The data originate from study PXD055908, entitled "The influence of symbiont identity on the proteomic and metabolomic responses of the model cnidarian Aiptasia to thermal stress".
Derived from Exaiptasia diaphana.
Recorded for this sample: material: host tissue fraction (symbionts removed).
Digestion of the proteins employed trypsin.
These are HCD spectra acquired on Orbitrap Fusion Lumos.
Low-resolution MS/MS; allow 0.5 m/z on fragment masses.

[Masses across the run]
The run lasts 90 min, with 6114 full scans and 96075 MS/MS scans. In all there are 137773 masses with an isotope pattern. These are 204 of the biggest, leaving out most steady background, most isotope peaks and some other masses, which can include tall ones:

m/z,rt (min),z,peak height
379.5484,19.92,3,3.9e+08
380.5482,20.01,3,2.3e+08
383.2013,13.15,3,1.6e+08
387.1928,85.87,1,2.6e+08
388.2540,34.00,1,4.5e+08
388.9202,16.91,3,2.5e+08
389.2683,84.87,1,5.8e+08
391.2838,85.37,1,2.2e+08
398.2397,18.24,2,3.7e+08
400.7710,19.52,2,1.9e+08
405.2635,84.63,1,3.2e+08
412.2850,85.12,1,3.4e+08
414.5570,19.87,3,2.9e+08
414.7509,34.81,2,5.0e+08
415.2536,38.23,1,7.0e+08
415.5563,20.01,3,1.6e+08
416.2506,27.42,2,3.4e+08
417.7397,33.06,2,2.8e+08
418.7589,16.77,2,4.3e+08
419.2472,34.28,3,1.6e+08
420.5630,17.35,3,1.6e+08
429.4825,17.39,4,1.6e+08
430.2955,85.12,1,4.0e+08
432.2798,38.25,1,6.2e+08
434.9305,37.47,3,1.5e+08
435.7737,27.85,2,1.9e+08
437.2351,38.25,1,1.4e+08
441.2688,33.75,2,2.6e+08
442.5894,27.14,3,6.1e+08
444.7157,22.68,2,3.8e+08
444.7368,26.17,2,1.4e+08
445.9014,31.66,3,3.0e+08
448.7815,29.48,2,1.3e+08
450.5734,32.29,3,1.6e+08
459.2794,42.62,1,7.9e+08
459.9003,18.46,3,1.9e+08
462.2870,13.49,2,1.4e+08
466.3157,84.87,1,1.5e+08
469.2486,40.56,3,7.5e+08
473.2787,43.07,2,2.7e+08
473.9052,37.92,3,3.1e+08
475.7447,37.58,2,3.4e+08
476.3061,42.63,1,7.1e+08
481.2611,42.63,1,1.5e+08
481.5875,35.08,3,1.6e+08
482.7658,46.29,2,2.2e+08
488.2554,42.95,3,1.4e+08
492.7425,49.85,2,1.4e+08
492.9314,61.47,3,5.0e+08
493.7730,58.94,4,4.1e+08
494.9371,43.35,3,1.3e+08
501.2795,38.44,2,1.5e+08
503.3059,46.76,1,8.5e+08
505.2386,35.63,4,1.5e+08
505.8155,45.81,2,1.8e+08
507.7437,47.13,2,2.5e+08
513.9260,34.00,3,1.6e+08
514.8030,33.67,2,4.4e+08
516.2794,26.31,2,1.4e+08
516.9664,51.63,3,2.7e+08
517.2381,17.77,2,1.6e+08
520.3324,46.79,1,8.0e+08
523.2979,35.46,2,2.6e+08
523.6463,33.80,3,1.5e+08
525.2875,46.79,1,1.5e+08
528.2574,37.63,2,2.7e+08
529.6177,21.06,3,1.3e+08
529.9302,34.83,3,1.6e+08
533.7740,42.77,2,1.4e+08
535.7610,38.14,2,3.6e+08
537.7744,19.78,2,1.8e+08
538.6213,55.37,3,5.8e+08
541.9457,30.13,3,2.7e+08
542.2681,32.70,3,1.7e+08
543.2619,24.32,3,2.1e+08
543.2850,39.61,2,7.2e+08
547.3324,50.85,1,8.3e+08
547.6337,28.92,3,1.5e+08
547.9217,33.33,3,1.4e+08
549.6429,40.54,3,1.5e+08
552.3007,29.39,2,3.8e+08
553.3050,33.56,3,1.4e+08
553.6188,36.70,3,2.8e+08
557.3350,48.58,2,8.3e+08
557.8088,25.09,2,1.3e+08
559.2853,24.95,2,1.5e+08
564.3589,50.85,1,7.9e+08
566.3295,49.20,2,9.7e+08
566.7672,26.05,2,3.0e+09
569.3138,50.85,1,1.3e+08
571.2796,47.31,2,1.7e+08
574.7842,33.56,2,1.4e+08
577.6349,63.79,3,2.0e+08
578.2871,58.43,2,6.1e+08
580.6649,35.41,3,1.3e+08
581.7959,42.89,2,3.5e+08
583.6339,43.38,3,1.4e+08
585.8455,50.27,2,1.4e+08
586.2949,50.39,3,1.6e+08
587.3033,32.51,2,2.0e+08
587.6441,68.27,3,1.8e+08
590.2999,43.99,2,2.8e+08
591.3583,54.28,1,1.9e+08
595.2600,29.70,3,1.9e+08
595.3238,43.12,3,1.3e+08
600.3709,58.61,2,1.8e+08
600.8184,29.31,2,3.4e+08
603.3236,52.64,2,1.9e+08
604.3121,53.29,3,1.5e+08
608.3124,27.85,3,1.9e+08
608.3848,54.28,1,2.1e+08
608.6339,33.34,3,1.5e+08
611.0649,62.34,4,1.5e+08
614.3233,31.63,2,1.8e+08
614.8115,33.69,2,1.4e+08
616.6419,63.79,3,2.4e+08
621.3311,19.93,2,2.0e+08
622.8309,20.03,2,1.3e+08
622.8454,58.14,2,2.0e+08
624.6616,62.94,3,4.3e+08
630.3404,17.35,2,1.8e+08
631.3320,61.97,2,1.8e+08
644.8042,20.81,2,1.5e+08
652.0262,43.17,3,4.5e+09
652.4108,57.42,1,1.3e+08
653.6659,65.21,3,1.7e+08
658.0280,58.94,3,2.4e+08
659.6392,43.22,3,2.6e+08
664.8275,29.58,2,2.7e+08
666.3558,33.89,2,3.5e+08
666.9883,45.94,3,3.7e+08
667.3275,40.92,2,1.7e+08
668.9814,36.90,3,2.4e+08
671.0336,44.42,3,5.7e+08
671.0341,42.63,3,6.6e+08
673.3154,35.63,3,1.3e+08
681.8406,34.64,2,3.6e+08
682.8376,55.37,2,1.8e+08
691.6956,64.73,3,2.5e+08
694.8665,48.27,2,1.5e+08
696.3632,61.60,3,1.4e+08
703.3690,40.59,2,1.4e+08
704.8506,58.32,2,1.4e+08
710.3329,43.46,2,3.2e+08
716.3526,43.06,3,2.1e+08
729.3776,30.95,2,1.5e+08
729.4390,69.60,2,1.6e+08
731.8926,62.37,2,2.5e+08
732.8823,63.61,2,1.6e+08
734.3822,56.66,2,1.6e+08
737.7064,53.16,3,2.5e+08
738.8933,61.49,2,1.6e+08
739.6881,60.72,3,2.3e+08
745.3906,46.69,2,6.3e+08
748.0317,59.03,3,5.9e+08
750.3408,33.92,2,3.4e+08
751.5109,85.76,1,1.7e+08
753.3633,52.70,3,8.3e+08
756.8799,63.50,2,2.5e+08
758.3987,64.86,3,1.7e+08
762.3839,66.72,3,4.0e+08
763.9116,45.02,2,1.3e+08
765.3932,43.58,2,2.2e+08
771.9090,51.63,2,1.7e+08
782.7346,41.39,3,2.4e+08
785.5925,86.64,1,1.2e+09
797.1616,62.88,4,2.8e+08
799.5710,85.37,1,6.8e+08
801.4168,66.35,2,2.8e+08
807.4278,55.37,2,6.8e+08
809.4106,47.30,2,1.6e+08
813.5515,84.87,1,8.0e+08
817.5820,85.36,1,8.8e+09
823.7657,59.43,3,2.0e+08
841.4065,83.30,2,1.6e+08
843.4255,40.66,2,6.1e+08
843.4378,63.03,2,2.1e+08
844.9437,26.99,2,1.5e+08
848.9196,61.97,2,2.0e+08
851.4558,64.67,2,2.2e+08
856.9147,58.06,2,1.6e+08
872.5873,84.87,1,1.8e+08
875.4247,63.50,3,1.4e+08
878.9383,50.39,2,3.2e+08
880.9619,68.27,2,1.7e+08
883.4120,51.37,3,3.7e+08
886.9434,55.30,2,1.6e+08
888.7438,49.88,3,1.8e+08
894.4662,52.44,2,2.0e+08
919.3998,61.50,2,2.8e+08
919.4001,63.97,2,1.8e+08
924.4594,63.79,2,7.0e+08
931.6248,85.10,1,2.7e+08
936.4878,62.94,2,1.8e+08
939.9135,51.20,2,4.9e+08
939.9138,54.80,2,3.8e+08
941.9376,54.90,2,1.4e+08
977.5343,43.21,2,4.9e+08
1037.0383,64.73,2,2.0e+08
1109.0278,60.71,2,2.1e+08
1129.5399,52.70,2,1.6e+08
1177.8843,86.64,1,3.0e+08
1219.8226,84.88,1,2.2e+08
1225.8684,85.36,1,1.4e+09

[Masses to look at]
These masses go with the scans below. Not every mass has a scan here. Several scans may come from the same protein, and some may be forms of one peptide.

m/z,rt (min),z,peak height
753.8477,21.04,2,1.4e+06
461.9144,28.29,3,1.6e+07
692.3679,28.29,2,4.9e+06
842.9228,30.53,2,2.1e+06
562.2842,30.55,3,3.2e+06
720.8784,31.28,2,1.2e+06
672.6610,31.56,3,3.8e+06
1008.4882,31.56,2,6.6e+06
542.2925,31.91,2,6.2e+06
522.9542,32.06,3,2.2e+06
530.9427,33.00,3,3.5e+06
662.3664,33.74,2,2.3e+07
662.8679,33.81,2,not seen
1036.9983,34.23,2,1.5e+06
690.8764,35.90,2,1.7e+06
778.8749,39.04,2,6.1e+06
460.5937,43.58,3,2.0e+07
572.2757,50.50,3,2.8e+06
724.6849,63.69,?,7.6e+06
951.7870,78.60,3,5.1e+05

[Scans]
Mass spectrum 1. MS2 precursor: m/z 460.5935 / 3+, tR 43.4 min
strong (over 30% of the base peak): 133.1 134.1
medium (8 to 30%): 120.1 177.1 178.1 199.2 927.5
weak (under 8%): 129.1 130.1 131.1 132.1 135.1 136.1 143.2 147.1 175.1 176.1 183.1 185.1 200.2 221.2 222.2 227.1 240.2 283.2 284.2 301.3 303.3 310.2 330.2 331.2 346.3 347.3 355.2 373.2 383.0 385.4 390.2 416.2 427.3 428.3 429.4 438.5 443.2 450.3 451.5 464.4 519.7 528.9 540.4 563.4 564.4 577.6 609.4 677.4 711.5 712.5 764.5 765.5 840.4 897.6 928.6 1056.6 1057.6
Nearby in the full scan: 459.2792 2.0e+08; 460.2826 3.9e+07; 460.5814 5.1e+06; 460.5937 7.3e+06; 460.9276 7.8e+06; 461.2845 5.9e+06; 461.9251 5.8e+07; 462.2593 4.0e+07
Match: IIPEYSNIFKR - 99%
Assignments: 120.1 -> Imm-F, 136.1 -> Imm-Y, 175.1 -> y1, 199.2 -> a2, 303.3 -> y2, 450.3 -> y3, 464.4 -> y7++, 528.9 -> y8++, 563.4 -> y4, 677.4 -> y5, 764.5 -> y6, 765.5 -> y6 isotope, 927.5 -> y7, 928.6 -> y7 isotope, 1056.6 -> y8, 1057.6 -> y8 isotope

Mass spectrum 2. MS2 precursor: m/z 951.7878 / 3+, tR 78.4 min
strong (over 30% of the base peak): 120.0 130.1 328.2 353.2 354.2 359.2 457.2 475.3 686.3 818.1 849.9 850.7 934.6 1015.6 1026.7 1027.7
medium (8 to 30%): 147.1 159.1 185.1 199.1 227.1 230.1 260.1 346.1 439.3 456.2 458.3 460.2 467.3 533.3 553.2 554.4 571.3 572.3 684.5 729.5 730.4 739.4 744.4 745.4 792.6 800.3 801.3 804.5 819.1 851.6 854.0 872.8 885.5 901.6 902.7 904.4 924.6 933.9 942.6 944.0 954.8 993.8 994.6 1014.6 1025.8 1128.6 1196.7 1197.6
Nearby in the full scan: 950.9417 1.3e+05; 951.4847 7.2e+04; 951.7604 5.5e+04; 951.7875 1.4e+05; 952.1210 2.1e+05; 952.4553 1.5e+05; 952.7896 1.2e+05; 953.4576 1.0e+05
Match: (+42.01)-SDTEGGDVPSPAPGGPM(+15.99)DINTALQEVLK - 99%
Assignments: 130.1 -> b1, 147.1 -> y1, 227.1 -> b2-H2O, 260.1 -> y2, 328.2 -> b3-H2O, 346.1 -> b3, 359.2 -> y3, 457.2 -> b4-H2O, 458.3 -> b4-H2O isotope, 475.3 -> b4, 571.3 -> b6-H2O, 686.3 -> b7-H2O, 729.5 -> y6, 744.4 -> y13++, 849.9 -> y16++, 885.5 -> y17++, 901.6 -> y8, 933.9 -> y18++, 1015.6 -> y9, 1128.6 -> y10

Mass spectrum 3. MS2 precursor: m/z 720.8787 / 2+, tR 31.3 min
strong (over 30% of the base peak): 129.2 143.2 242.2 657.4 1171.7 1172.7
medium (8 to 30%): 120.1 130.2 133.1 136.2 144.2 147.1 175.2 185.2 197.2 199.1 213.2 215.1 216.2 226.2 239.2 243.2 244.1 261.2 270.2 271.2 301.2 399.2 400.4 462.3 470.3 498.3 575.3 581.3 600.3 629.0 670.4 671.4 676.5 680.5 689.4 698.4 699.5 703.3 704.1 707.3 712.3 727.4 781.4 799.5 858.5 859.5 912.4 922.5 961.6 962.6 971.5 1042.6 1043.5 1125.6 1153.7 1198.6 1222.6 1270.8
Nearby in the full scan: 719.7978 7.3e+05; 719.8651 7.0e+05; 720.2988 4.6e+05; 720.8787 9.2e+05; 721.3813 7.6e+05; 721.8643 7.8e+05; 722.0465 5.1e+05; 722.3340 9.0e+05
Match: (+57.02)-LVEALC(+57.02)AEHTIK - 85% / none of these - 15%
Assignments: 129.2 -> y1-H2O, 143.2 -> a1, 147.1 -> y1, 242.2 -> a2, 270.2 -> b2, 399.2 -> b3, 470.3 -> b4, 498.3 -> y4, 698.4 -> y6, 699.5 -> y6 isotope, 858.5 -> y7, 859.5 -> y7 isotope, 971.5 -> y8, 1042.6 -> y9, 1043.5 -> y9 isotope, 1171.7 -> y10, 1172.7 -> y10 isotope, 1270.8 -> y11

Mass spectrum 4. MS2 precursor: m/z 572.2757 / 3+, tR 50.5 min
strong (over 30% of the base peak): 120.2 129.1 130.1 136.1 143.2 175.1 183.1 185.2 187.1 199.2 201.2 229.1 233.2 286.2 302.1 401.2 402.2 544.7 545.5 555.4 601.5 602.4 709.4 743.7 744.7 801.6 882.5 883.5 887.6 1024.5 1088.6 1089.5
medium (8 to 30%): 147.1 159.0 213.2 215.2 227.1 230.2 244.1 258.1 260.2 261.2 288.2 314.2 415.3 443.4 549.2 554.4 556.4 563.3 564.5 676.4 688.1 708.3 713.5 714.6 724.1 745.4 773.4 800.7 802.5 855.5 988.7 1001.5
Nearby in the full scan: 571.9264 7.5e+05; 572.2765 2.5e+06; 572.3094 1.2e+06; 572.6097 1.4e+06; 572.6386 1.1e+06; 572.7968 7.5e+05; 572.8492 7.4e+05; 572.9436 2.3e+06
Match: LDADVISDIC(+57.02)M(+15.99)YKR - 99%
Assignments: 136.1 -> Imm-Y, 175.1 -> y1, 201.2 -> a2, 229.1 -> b2, 401.2 -> y9+++, 415.3 -> b4 or b8++, 544.7 -> y8++, 601.5 -> y9++, 708.3 -> y11++, 743.7 -> y12++, 773.4 -> y5, 801.6 -> y13++, 1001.5 -> y7, 1088.6 -> y8, 1089.5 -> y8 isotope

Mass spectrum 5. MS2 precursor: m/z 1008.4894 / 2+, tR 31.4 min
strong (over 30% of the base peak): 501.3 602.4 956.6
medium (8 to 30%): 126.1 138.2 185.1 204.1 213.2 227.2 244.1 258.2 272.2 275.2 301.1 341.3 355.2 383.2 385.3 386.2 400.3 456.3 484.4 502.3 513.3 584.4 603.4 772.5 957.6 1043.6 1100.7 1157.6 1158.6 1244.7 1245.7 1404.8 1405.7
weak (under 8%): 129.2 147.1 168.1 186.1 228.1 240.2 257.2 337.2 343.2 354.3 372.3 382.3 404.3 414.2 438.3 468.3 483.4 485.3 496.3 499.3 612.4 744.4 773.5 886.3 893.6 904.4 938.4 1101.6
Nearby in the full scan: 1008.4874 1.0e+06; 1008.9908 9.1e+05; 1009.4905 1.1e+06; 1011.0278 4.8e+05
Match: IVQDGVC(+57.02)SGGSPSGLTPEQK - 99%
Assignments: 129.2 -> y1-H2O, 147.1 -> y1, 185.1 -> a2, 213.2 -> b2, 257.2 -> y2-H2O, 258.2 -> y2-NH3, 275.2 -> y2, 341.3 -> b3, 386.2 -> y3-H2O, 404.3 -> y3, 438.3 -> b4-H2O, 456.3 -> b4, 483.4 -> y4-H2O, 484.4 -> y4-NH3, 496.3 -> b5-NH3, 501.3 -> y4, 502.3 -> y4 isotope, 513.3 -> b5, 584.4 -> a6, 602.4 -> y5, 603.4 -> y5 isotope, 612.4 -> b6, 744.4 -> a7, 772.5 -> y7 or b7, 893.6 -> y18-H2O++, 956.6 -> y9, 957.6 -> y9 isotope, 1043.6 -> y10, 1100.7 -> y11, 1101.6 -> y11 isotope, 1157.6 -> y12 or b12, 1244.7 -> y13, 1245.7 -> y13 isotope, 1404.8 -> y14, 1405.7 -> y14 isotope

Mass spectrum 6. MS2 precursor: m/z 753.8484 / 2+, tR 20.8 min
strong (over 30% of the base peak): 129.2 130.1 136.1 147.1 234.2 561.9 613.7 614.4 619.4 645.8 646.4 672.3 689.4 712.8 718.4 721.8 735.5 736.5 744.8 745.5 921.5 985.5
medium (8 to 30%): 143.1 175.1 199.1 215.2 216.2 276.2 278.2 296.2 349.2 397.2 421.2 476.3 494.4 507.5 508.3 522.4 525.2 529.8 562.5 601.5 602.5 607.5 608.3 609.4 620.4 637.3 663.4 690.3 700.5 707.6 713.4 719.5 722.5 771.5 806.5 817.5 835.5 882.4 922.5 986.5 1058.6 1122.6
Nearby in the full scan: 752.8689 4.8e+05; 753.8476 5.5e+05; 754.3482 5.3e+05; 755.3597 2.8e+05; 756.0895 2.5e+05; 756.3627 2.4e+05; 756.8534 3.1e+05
Match: ESPAHDVVM(+15.99)QYSK - 99%
Assignments: 129.2 -> y1-H2O, 136.1 -> Imm-Y, 147.1 -> y1, 199.1 -> b2-H2O, 234.2 -> y2, 296.2 -> b3-H2O, 397.2 -> y3, 522.4 -> b5, 525.2 -> y4, 561.9 -> y9++, 637.3 -> b6, 645.8 -> y11++, 672.3 -> y5, 689.4 -> y12++, 736.5 -> b7, 744.8 -> parent-H2O++, 771.5 -> y6, 817.5 -> b8-H2O, 835.5 -> b8, 985.5 -> y8, 986.5 -> y8 isotope, 1122.6 -> y9

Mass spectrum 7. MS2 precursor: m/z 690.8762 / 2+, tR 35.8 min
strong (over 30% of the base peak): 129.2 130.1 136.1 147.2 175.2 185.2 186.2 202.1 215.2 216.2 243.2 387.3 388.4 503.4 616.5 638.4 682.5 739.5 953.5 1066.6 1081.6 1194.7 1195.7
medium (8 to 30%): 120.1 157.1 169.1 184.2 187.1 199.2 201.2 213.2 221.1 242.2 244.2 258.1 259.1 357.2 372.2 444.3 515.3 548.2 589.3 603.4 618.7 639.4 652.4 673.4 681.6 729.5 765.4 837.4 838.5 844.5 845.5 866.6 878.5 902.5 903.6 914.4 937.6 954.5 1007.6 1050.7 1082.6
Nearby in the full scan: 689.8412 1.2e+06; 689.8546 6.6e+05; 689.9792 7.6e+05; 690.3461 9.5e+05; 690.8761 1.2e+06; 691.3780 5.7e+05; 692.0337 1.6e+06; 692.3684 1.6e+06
Match: (+57.02)-SGLEAHIIEQVK - 85% / none of these - 15%
Assignments: 129.2 -> y1-H2O, 147.2 -> y1, 184.2 -> b2-H2O, 202.1 -> b2, 444.3 -> b4, 503.4 -> y4, 515.3 -> b5, 616.5 -> y5, 652.4 -> b6, 729.5 -> y6, 765.4 -> b7, 866.6 -> y7, 878.5 -> b8, 937.6 -> y8, 1007.6 -> b9, 1066.6 -> y9

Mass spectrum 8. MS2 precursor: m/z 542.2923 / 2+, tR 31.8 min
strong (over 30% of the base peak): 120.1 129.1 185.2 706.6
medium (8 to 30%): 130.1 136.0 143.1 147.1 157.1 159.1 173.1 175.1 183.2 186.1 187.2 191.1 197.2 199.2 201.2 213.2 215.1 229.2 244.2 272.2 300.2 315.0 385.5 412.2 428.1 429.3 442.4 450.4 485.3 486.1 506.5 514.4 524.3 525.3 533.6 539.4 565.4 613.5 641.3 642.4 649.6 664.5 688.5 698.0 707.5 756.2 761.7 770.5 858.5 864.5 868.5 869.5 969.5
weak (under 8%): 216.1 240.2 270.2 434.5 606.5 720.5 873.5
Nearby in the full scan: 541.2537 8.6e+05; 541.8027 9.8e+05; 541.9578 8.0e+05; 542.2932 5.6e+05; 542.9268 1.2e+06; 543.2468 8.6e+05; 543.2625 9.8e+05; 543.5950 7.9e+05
Match: (+42.01)-ADKASSPLPR - 45% / NAENVVPNVK - 15% / none of these - 40%
Different peptides fit this precursor.
Assignments (top candidate): 157.1 -> y1-H2O, 175.1 -> y1, 201.2 -> a2, 229.2 -> b2, 272.2 -> y2, 385.5 -> y3, 428.1 -> b4, 533.6 -> parent-H2O++

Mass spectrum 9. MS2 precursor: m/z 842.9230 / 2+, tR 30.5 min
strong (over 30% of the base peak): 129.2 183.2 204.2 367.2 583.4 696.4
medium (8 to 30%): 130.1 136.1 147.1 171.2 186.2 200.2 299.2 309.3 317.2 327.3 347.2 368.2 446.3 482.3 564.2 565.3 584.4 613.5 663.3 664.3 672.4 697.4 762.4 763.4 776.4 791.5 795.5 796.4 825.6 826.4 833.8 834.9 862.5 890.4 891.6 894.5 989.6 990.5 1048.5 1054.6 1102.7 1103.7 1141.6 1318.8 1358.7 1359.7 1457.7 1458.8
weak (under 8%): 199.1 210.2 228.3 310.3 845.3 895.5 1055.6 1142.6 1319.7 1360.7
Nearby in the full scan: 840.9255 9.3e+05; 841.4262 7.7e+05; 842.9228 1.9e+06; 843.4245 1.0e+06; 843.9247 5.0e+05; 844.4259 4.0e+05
Match: KVVGC(+57.02)SC(+57.02)VVITDYGK - 99%
Assignments: 129.2 -> y1-H2O, 136.1 -> Imm-Y, 147.1 -> y1, 186.2 -> y2-H2O, 200.2 -> a2, 204.2 -> y2, 210.2 -> b2-H2O, 228.3 -> b2, 299.2 -> a3, 309.3 -> b3-H2O, 327.3 -> b3, 367.2 -> y3, 368.2 -> y3 isotope, 482.3 -> y4, 583.4 -> y5, 584.4 -> y5 isotope, 696.4 -> y6, 697.4 -> y6 isotope, 791.5 -> b7, 795.5 -> y7, 796.4 -> y7 isotope, 833.8 -> parent-H2O++, 862.5 -> a8, 890.4 -> b8, 891.6 -> b8 isotope, 894.5 -> y8, 895.5 -> y8 isotope, 989.6 -> b9, 990.5 -> b9 isotope, 1054.6 -> y9, 1102.7 -> b10, 1103.7 -> b10 isotope, 1141.6 -> y10, 1142.6 -> y10 isotope, 1318.8 -> b12, 1319.7 -> b12 isotope, 1358.7 -> y12, 1359.7 -> y12 isotope, 1457.7 -> y13

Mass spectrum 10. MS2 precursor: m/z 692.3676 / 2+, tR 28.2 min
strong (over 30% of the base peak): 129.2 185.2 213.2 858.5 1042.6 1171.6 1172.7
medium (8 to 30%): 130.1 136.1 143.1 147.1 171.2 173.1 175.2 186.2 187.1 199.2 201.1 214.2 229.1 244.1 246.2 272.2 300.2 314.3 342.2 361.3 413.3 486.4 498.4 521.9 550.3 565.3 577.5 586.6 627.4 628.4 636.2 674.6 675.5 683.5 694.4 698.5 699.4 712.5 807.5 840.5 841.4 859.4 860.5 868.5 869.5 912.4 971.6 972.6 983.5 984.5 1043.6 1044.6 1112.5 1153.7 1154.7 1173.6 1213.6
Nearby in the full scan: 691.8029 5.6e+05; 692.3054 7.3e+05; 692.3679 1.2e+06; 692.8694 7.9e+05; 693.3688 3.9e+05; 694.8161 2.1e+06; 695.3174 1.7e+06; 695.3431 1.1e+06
Compared with scan 3, the neutral mass is about 57.02 Da lighter. Shared peaks include that scan's y1, y4, y6, y7, y8, y9 and y10. Shifted by that mass: that scan's b2 to 213.2, b3 to 342.2, b4 to 413.3.
Match: LVEALC(+57.02)AEHTIK - 99%
Assignments: 129.2 -> y1-H2O, 147.1 -> y1, 185.2 -> a2, 213.2 -> b2, 314.3 -> a3, 342.2 -> b3, 361.3 -> y3, 413.3 -> b4, 486.4 -> y8++, 498.4 -> y4, 521.9 -> y9++, 586.6 -> y10++, 627.4 -> y5, 683.5 -> parent-H2O++, 698.5 -> y6, 699.4 -> y6 isotope, 840.5 -> y7-H2O, 841.4 -> y7-NH3, 858.5 -> y7, 859.4 -> y7 isotope, 868.5 -> b8-H2O, 869.5 -> b8-H2O isotope, 971.6 -> y8, 972.6 -> y8 isotope, 1042.6 -> y9, 1043.6 -> y9 isotope, 1153.7 -> y10-H2O, 1154.7 -> y10-H2O isotope, 1171.6 -> y10, 1172.7 -> y10 isotope

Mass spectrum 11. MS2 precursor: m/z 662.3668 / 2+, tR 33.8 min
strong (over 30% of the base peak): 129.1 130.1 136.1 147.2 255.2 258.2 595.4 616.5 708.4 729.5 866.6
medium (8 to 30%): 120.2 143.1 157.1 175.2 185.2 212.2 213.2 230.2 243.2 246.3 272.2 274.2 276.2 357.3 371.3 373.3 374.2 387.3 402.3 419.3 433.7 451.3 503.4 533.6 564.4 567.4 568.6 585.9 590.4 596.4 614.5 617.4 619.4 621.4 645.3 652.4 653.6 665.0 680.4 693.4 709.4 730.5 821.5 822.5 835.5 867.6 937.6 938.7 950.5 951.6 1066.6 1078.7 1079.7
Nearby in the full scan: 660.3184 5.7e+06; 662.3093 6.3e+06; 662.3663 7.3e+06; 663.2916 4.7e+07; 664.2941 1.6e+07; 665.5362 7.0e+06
Relative to scan 7, the neutral mass is about 57.02 Da lighter. Shared peaks include that scan's y1, y4, y5, y6, y7, y8 and y9. Moved by the same mass: that scan's b4 to 387.3, b6 to 595.4, b7 to 708.4, b8 to 821.5, b9 to 950.5.
Match: SGLEAHIIEQVK - 99%
Assignments: 129.1 -> y1-H2O, 147.2 -> y1, 230.2 -> a3, 246.3 -> y2, 258.2 -> b3, 357.3 -> y3-NH3, 374.2 -> y3, 387.3 -> b4, 503.4 -> y4, 567.4 -> a6, 590.4 -> y10++, 595.4 -> b6, 596.4 -> b6 isotope, 616.5 -> y5, 653.6 -> parent-H2O++, 708.4 -> b7, 709.4 -> b7 isotope, 729.5 -> y6, 730.5 -> y6 isotope, 821.5 -> b8, 822.5 -> b8 isotope, 866.6 -> y7, 867.6 -> y7 isotope, 937.6 -> y8, 938.7 -> y8 isotope, 950.5 -> b9, 951.6 -> b9 isotope, 1066.6 -> y9, 1078.7 -> b10, 1079.7 -> b10 isotope

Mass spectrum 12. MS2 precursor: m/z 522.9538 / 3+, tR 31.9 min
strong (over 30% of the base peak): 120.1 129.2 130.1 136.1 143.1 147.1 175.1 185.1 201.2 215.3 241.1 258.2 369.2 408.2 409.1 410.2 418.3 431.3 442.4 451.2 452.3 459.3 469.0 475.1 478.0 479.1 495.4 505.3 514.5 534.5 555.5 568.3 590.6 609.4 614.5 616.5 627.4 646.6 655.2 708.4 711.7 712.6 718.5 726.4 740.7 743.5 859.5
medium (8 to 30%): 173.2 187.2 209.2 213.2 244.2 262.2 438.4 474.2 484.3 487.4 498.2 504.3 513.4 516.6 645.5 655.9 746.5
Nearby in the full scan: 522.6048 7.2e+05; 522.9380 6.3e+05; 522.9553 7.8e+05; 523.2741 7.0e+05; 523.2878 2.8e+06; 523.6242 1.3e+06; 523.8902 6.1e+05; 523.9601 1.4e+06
Relative to scan 11, the neutral mass is about 243.12 Da heavier. Recurring here: scan 11's b3, b7 and y1. Shifted by that mass: that scan's y4 to 746.5 (y6 here), y5 to 859.5 (y7 here).
Match: SGLEAHIIEQVKDK - 99%
Assignments: 147.1 -> y1, 244.2 -> y2-H2O, 258.2 -> b3, 262.2 -> y2, 555.5 -> y9++, 655.2 -> y11++, 708.4 -> b7, 740.7 -> y13++, 746.5 -> y6, 859.5 -> y7

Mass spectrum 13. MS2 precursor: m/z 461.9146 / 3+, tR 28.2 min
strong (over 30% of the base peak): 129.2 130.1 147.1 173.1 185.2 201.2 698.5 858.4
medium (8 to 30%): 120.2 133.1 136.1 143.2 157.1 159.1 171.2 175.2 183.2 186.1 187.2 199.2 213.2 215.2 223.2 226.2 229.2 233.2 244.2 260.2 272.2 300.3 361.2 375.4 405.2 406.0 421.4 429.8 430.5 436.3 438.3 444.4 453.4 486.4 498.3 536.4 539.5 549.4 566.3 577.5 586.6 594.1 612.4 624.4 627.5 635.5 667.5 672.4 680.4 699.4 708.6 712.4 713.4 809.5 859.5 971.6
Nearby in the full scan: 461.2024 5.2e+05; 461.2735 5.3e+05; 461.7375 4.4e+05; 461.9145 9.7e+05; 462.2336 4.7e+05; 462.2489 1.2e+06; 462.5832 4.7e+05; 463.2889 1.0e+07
The same neutral mass as scan 10, at another charge and at about the same time. The peaks in common include that scan's y3, y4, y5, y6, y7, y8, y8++ and y10++.
Match: LVEALC(+57.02)AEHTIK - 99%
Assignments: 129.2 -> y1-H2O, 147.1 -> y1, 185.2 -> a2, 213.2 -> b2, 260.2 -> y2, 361.2 -> y3, 429.8 -> y7++, 486.4 -> y8++, 498.3 -> y4, 586.6 -> y10++, 627.5 -> y5, 698.5 -> y6, 699.4 -> y6 isotope, 858.4 -> y7, 859.5 -> y7 isotope, 971.6 -> y8

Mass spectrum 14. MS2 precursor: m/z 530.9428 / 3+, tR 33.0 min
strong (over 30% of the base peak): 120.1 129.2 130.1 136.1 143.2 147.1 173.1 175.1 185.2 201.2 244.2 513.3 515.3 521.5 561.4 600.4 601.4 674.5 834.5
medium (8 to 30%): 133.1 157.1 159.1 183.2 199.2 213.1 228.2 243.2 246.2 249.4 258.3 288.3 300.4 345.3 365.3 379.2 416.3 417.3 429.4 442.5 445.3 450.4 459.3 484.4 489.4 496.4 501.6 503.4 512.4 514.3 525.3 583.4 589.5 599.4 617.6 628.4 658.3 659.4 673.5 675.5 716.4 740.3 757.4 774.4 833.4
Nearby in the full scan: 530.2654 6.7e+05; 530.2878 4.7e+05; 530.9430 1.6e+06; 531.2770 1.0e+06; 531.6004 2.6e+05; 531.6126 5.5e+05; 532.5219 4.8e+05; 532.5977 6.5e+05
Match: KRDDLEC(+57.02)LSEVVK - 99%
Assignments: 129.2 -> y1-H2O, 143.2 -> b2++, 147.1 -> y1, 228.2 -> y2-H2O, 246.2 -> y2, 258.3 -> b4++, 345.3 -> y3, 379.2 -> b6++, 450.4 -> b7-H2O++, 459.3 -> b7++, 515.3 -> b4, 525.3 -> parent-H2O+++, 561.4 -> y5, 628.4 -> b5, 673.5 -> b11++, 674.5 -> y6, 675.5 -> y6 isotope, 757.4 -> b6, 834.5 -> y7

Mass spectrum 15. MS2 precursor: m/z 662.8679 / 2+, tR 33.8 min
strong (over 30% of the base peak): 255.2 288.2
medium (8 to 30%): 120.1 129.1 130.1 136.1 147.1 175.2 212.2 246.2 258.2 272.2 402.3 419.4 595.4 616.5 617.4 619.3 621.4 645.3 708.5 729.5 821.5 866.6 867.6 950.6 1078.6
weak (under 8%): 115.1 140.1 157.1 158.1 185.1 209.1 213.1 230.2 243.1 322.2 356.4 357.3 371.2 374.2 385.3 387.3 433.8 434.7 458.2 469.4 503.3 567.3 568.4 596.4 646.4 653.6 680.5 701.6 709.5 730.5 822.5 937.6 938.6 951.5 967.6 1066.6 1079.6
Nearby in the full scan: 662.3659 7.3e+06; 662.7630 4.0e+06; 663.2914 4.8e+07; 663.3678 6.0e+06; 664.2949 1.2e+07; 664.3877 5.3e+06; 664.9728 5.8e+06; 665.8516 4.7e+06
Match: SGLEAHIIEQVK with an M+1 precursor - 99%
Assignments: 129.1 -> y1-H2O, 147.1 -> y1, 230.2 -> a3, 246.2 -> y2, 258.2 -> b3, 357.3 -> y3-NH3, 374.2 -> y3, 387.3 -> b4, 433.8 -> y7++, 458.2 -> b5, 469.4 -> y8++, 503.3 -> y4, 595.4 -> b6, 596.4 -> b6 isotope, 616.5 -> y5, 653.6 -> parent-H2O++, 680.5 -> a7, 708.5 -> b7, 709.5 -> b7 isotope, 729.5 -> y6, 730.5 -> y6 isotope, 821.5 -> b8, 822.5 -> b8 isotope, 866.6 -> y7, 937.6 -> y8, 950.6 -> b9, 951.5 -> b9 isotope, 1066.6 -> y9, 1078.6 -> b10, 1079.6 -> b10 isotope

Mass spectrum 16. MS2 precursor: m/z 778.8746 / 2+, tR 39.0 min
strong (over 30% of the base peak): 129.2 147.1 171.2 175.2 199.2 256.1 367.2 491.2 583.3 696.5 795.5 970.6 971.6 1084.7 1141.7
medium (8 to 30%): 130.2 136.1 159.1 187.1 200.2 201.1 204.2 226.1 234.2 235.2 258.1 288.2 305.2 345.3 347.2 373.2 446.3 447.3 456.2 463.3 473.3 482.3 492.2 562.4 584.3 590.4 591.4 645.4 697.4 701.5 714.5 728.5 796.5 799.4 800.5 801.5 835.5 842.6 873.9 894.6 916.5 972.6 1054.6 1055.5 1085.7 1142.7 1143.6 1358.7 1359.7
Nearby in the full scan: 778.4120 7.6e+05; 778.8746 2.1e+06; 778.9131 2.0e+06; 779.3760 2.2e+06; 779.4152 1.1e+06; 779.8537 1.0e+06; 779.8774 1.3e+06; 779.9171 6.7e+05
Compared with scan 9, this peptide measures about 128.10 Da lighter. Recurring here: that scan's y4, y5, y6, y7, y8, y9, y10 and y12. Moved by the same mass: that scan's b3 to 199.2 (b2 here).
Match: VVGC(+57.02)SC(+57.02)VVITDYGK - 99%
Assignments: 129.2 -> y1-H2O, 136.1 -> Imm-Y, 147.1 -> y1, 171.2 -> a2, 187.1 -> y2-NH3, 199.2 -> b2, 204.2 -> y2, 256.1 -> b3, 367.2 -> y3, 482.3 -> y4, 583.3 -> y5, 584.3 -> y5 isotope, 645.4 -> b6-H2O, 696.5 -> y6, 697.4 -> y6 isotope, 795.5 -> y7, 796.5 -> y7 isotope, 894.6 -> y8, 1054.6 -> y9, 1055.5 -> y9 isotope, 1141.7 -> y10, 1142.7 -> y10 isotope, 1358.7 -> y12, 1359.7 -> y12 isotope

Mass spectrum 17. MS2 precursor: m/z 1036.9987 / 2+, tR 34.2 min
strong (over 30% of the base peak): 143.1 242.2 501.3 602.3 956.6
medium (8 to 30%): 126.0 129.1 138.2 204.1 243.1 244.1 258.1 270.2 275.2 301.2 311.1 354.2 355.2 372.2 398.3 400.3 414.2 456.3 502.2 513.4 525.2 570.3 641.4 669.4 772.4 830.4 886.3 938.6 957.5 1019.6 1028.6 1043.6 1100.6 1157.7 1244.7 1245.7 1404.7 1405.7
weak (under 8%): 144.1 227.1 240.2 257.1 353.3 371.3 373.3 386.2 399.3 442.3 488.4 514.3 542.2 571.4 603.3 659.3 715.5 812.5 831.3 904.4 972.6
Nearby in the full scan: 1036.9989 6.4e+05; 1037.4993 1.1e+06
Compared with scan 5, this peptide measures about 57.02 Da heavier. Shared peaks include that scan's y2, y4, y5, y9, y10, y11, y13 and y14. Shifted by that mass: scan 5's b2 to 270.2, b3 to 398.3, b4 to 513.4, b5 to 570.3, b6 to 669.4.
Match: (+57.02)-IVQDGVC(+57.02)SGGSPSGLTPEQK - 70% / none of these - 30%
Assignments: 129.1 -> y1-H2O, 143.1 -> a1, 242.2 -> a2, 257.1 -> y2-H2O, 258.1 -> y2-NH3, 270.2 -> b2, 275.2 -> y2, 386.2 -> y3-H2O, 398.3 -> b3, 501.3 -> y4, 502.2 -> y4 isotope, 513.4 -> b4, 570.3 -> b5, 571.4 -> b5 isotope, 602.3 -> y5, 603.3 -> y5 isotope, 641.4 -> a6, 669.4 -> b6, 715.5 -> y6, 772.4 -> y7, 812.5 -> b7-NH3, 938.6 -> y9-H2O, 956.6 -> y9, 957.5 -> y9 isotope, 1043.6 -> y10, 1100.6 -> y11, 1157.7 -> y12, 1244.7 -> y13, 1245.7 -> y13 isotope, 1404.7 -> y14, 1405.7 -> y14 isotope

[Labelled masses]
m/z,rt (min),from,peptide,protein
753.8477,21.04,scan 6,ESPAHDVVM(+15.99)QYSK,40S ribosomal protein S12 (A0A913WST4)
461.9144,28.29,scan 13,LVEALC(+57.02)AEHTIK,40S ribosomal protein S12 (A0A913WST4)
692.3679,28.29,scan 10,LVEALC(+57.02)AEHTIK,40S ribosomal protein S12 (A0A913WST4)
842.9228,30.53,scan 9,KVVGC(+57.02)SC(+57.02)VVITDYGK,40S ribosomal protein S12 (A0A913WST4)
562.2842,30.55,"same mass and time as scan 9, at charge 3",KVVGC(+57.02)SC(+57.02)VVITDYGK,40S ribosomal protein S12 (A0A913WST4)
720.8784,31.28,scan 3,(+57.02)-LVEALC(+57.02)AEHTIK,40S ribosomal protein S12 (A0A913WST4)
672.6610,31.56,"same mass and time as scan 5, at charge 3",IVQDGVC(+57.02)SGGSPSGLTPEQK,Uncharacterized protein (A0A913YV72)
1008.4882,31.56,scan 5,IVQDGVC(+57.02)SGGSPSGLTPEQK,Uncharacterized protein (A0A913YV72)
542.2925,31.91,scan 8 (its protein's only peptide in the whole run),(+42.01)-ADKASSPLPR (only a guess),"Uncharacterized protein (A0A913YKG8), if the peptide is right (rests on one peptide)"
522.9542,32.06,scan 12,SGLEAHIIEQVKDK,Uncharacterized protein (A0A913YV72)
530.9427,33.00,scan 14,KRDDLEC(+57.02)LSEVVK,Uncharacterized protein (A0A913YV72)
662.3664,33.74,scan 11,SGLEAHIIEQVK,Uncharacterized protein (A0A913YV72)
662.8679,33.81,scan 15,SGLEAHIIEQVK with an M+1 precursor,Uncharacterized protein (A0A913YV72)
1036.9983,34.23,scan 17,(+57.02)-IVQDGVC(+57.02)SGGSPSGLTPEQK (uncertain),"Uncharacterized protein (A0A913YV72), if the peptide is right"
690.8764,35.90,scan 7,(+57.02)-SGLEAHIIEQVK,Uncharacterized protein (A0A913YV72)
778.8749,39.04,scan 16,VVGC(+57.02)SC(+57.02)VVITDYGK,40S ribosomal protein S12 (A0A913WST4)
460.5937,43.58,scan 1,IIPEYSNIFKR,Uncharacterized protein (A0A913YV72)
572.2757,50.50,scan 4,LDADVISDIC(+57.02)M(+15.99)YKR,Uncharacterized protein (A0A913YV72)
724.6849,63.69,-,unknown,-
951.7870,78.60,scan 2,(+42.01)-SDTEGGDVPSPAPGGPM(+15.99)DINTALQEVLK,40S ribosomal protein S12 (A0A913WST4)

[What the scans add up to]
- Scans 1, 4, 5, 7, 11, 12, 14 and 15: 6 peptides of Uncharacterized protein (A0A913YV72). These scans cover residues 153-165, 584-597, 632-642, 749-768 and 783-796 of its 826 residues. Scan 17 may belong here too.
- Scans 2, 3, 6, 9, 10, 13 and 16: 5 peptides of 40S ribosomal protein S12 (A0A913WST4). These scans cover residues 2-29, 70-81 and 108-135 of its 140 residues.